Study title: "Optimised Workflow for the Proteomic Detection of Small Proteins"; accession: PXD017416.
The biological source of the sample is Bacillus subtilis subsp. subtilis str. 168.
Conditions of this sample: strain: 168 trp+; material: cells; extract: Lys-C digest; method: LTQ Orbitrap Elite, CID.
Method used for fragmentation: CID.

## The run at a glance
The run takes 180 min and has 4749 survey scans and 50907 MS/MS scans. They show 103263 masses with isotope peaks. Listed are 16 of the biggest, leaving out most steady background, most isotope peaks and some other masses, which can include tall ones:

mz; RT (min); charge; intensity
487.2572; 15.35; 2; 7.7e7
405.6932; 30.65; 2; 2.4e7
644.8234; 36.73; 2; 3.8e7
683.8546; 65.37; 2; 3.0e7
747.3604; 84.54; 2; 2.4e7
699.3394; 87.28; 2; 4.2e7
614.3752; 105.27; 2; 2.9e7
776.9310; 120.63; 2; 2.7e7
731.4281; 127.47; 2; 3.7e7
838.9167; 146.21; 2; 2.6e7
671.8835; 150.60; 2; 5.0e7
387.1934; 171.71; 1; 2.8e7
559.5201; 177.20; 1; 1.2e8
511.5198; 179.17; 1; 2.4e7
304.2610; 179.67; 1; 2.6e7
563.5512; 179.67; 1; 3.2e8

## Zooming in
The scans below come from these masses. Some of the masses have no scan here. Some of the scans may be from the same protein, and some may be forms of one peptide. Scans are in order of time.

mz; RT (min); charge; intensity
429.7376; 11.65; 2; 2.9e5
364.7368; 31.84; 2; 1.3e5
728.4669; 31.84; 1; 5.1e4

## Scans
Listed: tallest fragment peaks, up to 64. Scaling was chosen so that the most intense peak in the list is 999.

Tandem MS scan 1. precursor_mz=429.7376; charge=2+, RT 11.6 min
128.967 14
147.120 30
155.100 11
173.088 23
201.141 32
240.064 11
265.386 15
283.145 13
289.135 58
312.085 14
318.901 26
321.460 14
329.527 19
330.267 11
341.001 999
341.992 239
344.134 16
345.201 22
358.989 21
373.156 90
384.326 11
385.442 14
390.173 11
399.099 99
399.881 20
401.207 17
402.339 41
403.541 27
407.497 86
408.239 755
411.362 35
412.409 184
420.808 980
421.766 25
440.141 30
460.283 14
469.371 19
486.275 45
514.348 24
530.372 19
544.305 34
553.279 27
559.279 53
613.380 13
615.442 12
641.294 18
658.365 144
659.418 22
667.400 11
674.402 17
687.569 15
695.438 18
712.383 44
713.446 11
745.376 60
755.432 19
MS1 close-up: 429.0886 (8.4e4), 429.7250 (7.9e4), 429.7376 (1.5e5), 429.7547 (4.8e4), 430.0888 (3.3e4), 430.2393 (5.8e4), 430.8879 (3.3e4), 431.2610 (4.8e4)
Ions assigned: y1+ at 147.120, b4+ at 486.275, y4+ at 544.305, y5+ at 658.365, b6+ at 712.383, y6+ at 745.376
Possible peptides:
1. LSNK(carb)PEK 25%
2. LSNKPEK(carb) 10%
From: Large ribosomal subunit protein uL3 (rplC, P42920), if the peptide is right

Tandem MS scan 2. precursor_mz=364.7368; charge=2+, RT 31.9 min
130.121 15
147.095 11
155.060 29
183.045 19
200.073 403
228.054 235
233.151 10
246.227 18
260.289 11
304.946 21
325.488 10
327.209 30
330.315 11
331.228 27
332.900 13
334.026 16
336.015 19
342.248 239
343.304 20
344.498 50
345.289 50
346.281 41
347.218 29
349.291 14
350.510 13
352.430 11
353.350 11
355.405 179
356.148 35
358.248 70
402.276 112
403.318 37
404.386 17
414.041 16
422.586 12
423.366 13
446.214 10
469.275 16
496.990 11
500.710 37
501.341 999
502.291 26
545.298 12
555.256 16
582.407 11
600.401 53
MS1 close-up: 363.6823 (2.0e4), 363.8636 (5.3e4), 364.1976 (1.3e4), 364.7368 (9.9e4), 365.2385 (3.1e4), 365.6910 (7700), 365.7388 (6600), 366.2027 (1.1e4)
Ions assigned: b3+ at 327.209, y3+ at 331.228, y4+ at 402.276, b5+ at 469.275, y5+ at 501.341, y6+ at 600.401
Possible peptides:
1. (cam)-AVVAALK 90%
From: Dihydrolipoyllysine-residue succinyltransferase component of 2-oxoglutarate dehydrogenase complex (odhB, P16263)

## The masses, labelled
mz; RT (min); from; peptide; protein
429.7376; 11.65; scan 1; LSNK(carb)PEK (only a guess); rplC, if the peptide is right
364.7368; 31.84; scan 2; (cam)-AVVAALK; odhB
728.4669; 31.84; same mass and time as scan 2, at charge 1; (cam)-AVVAALK; odhB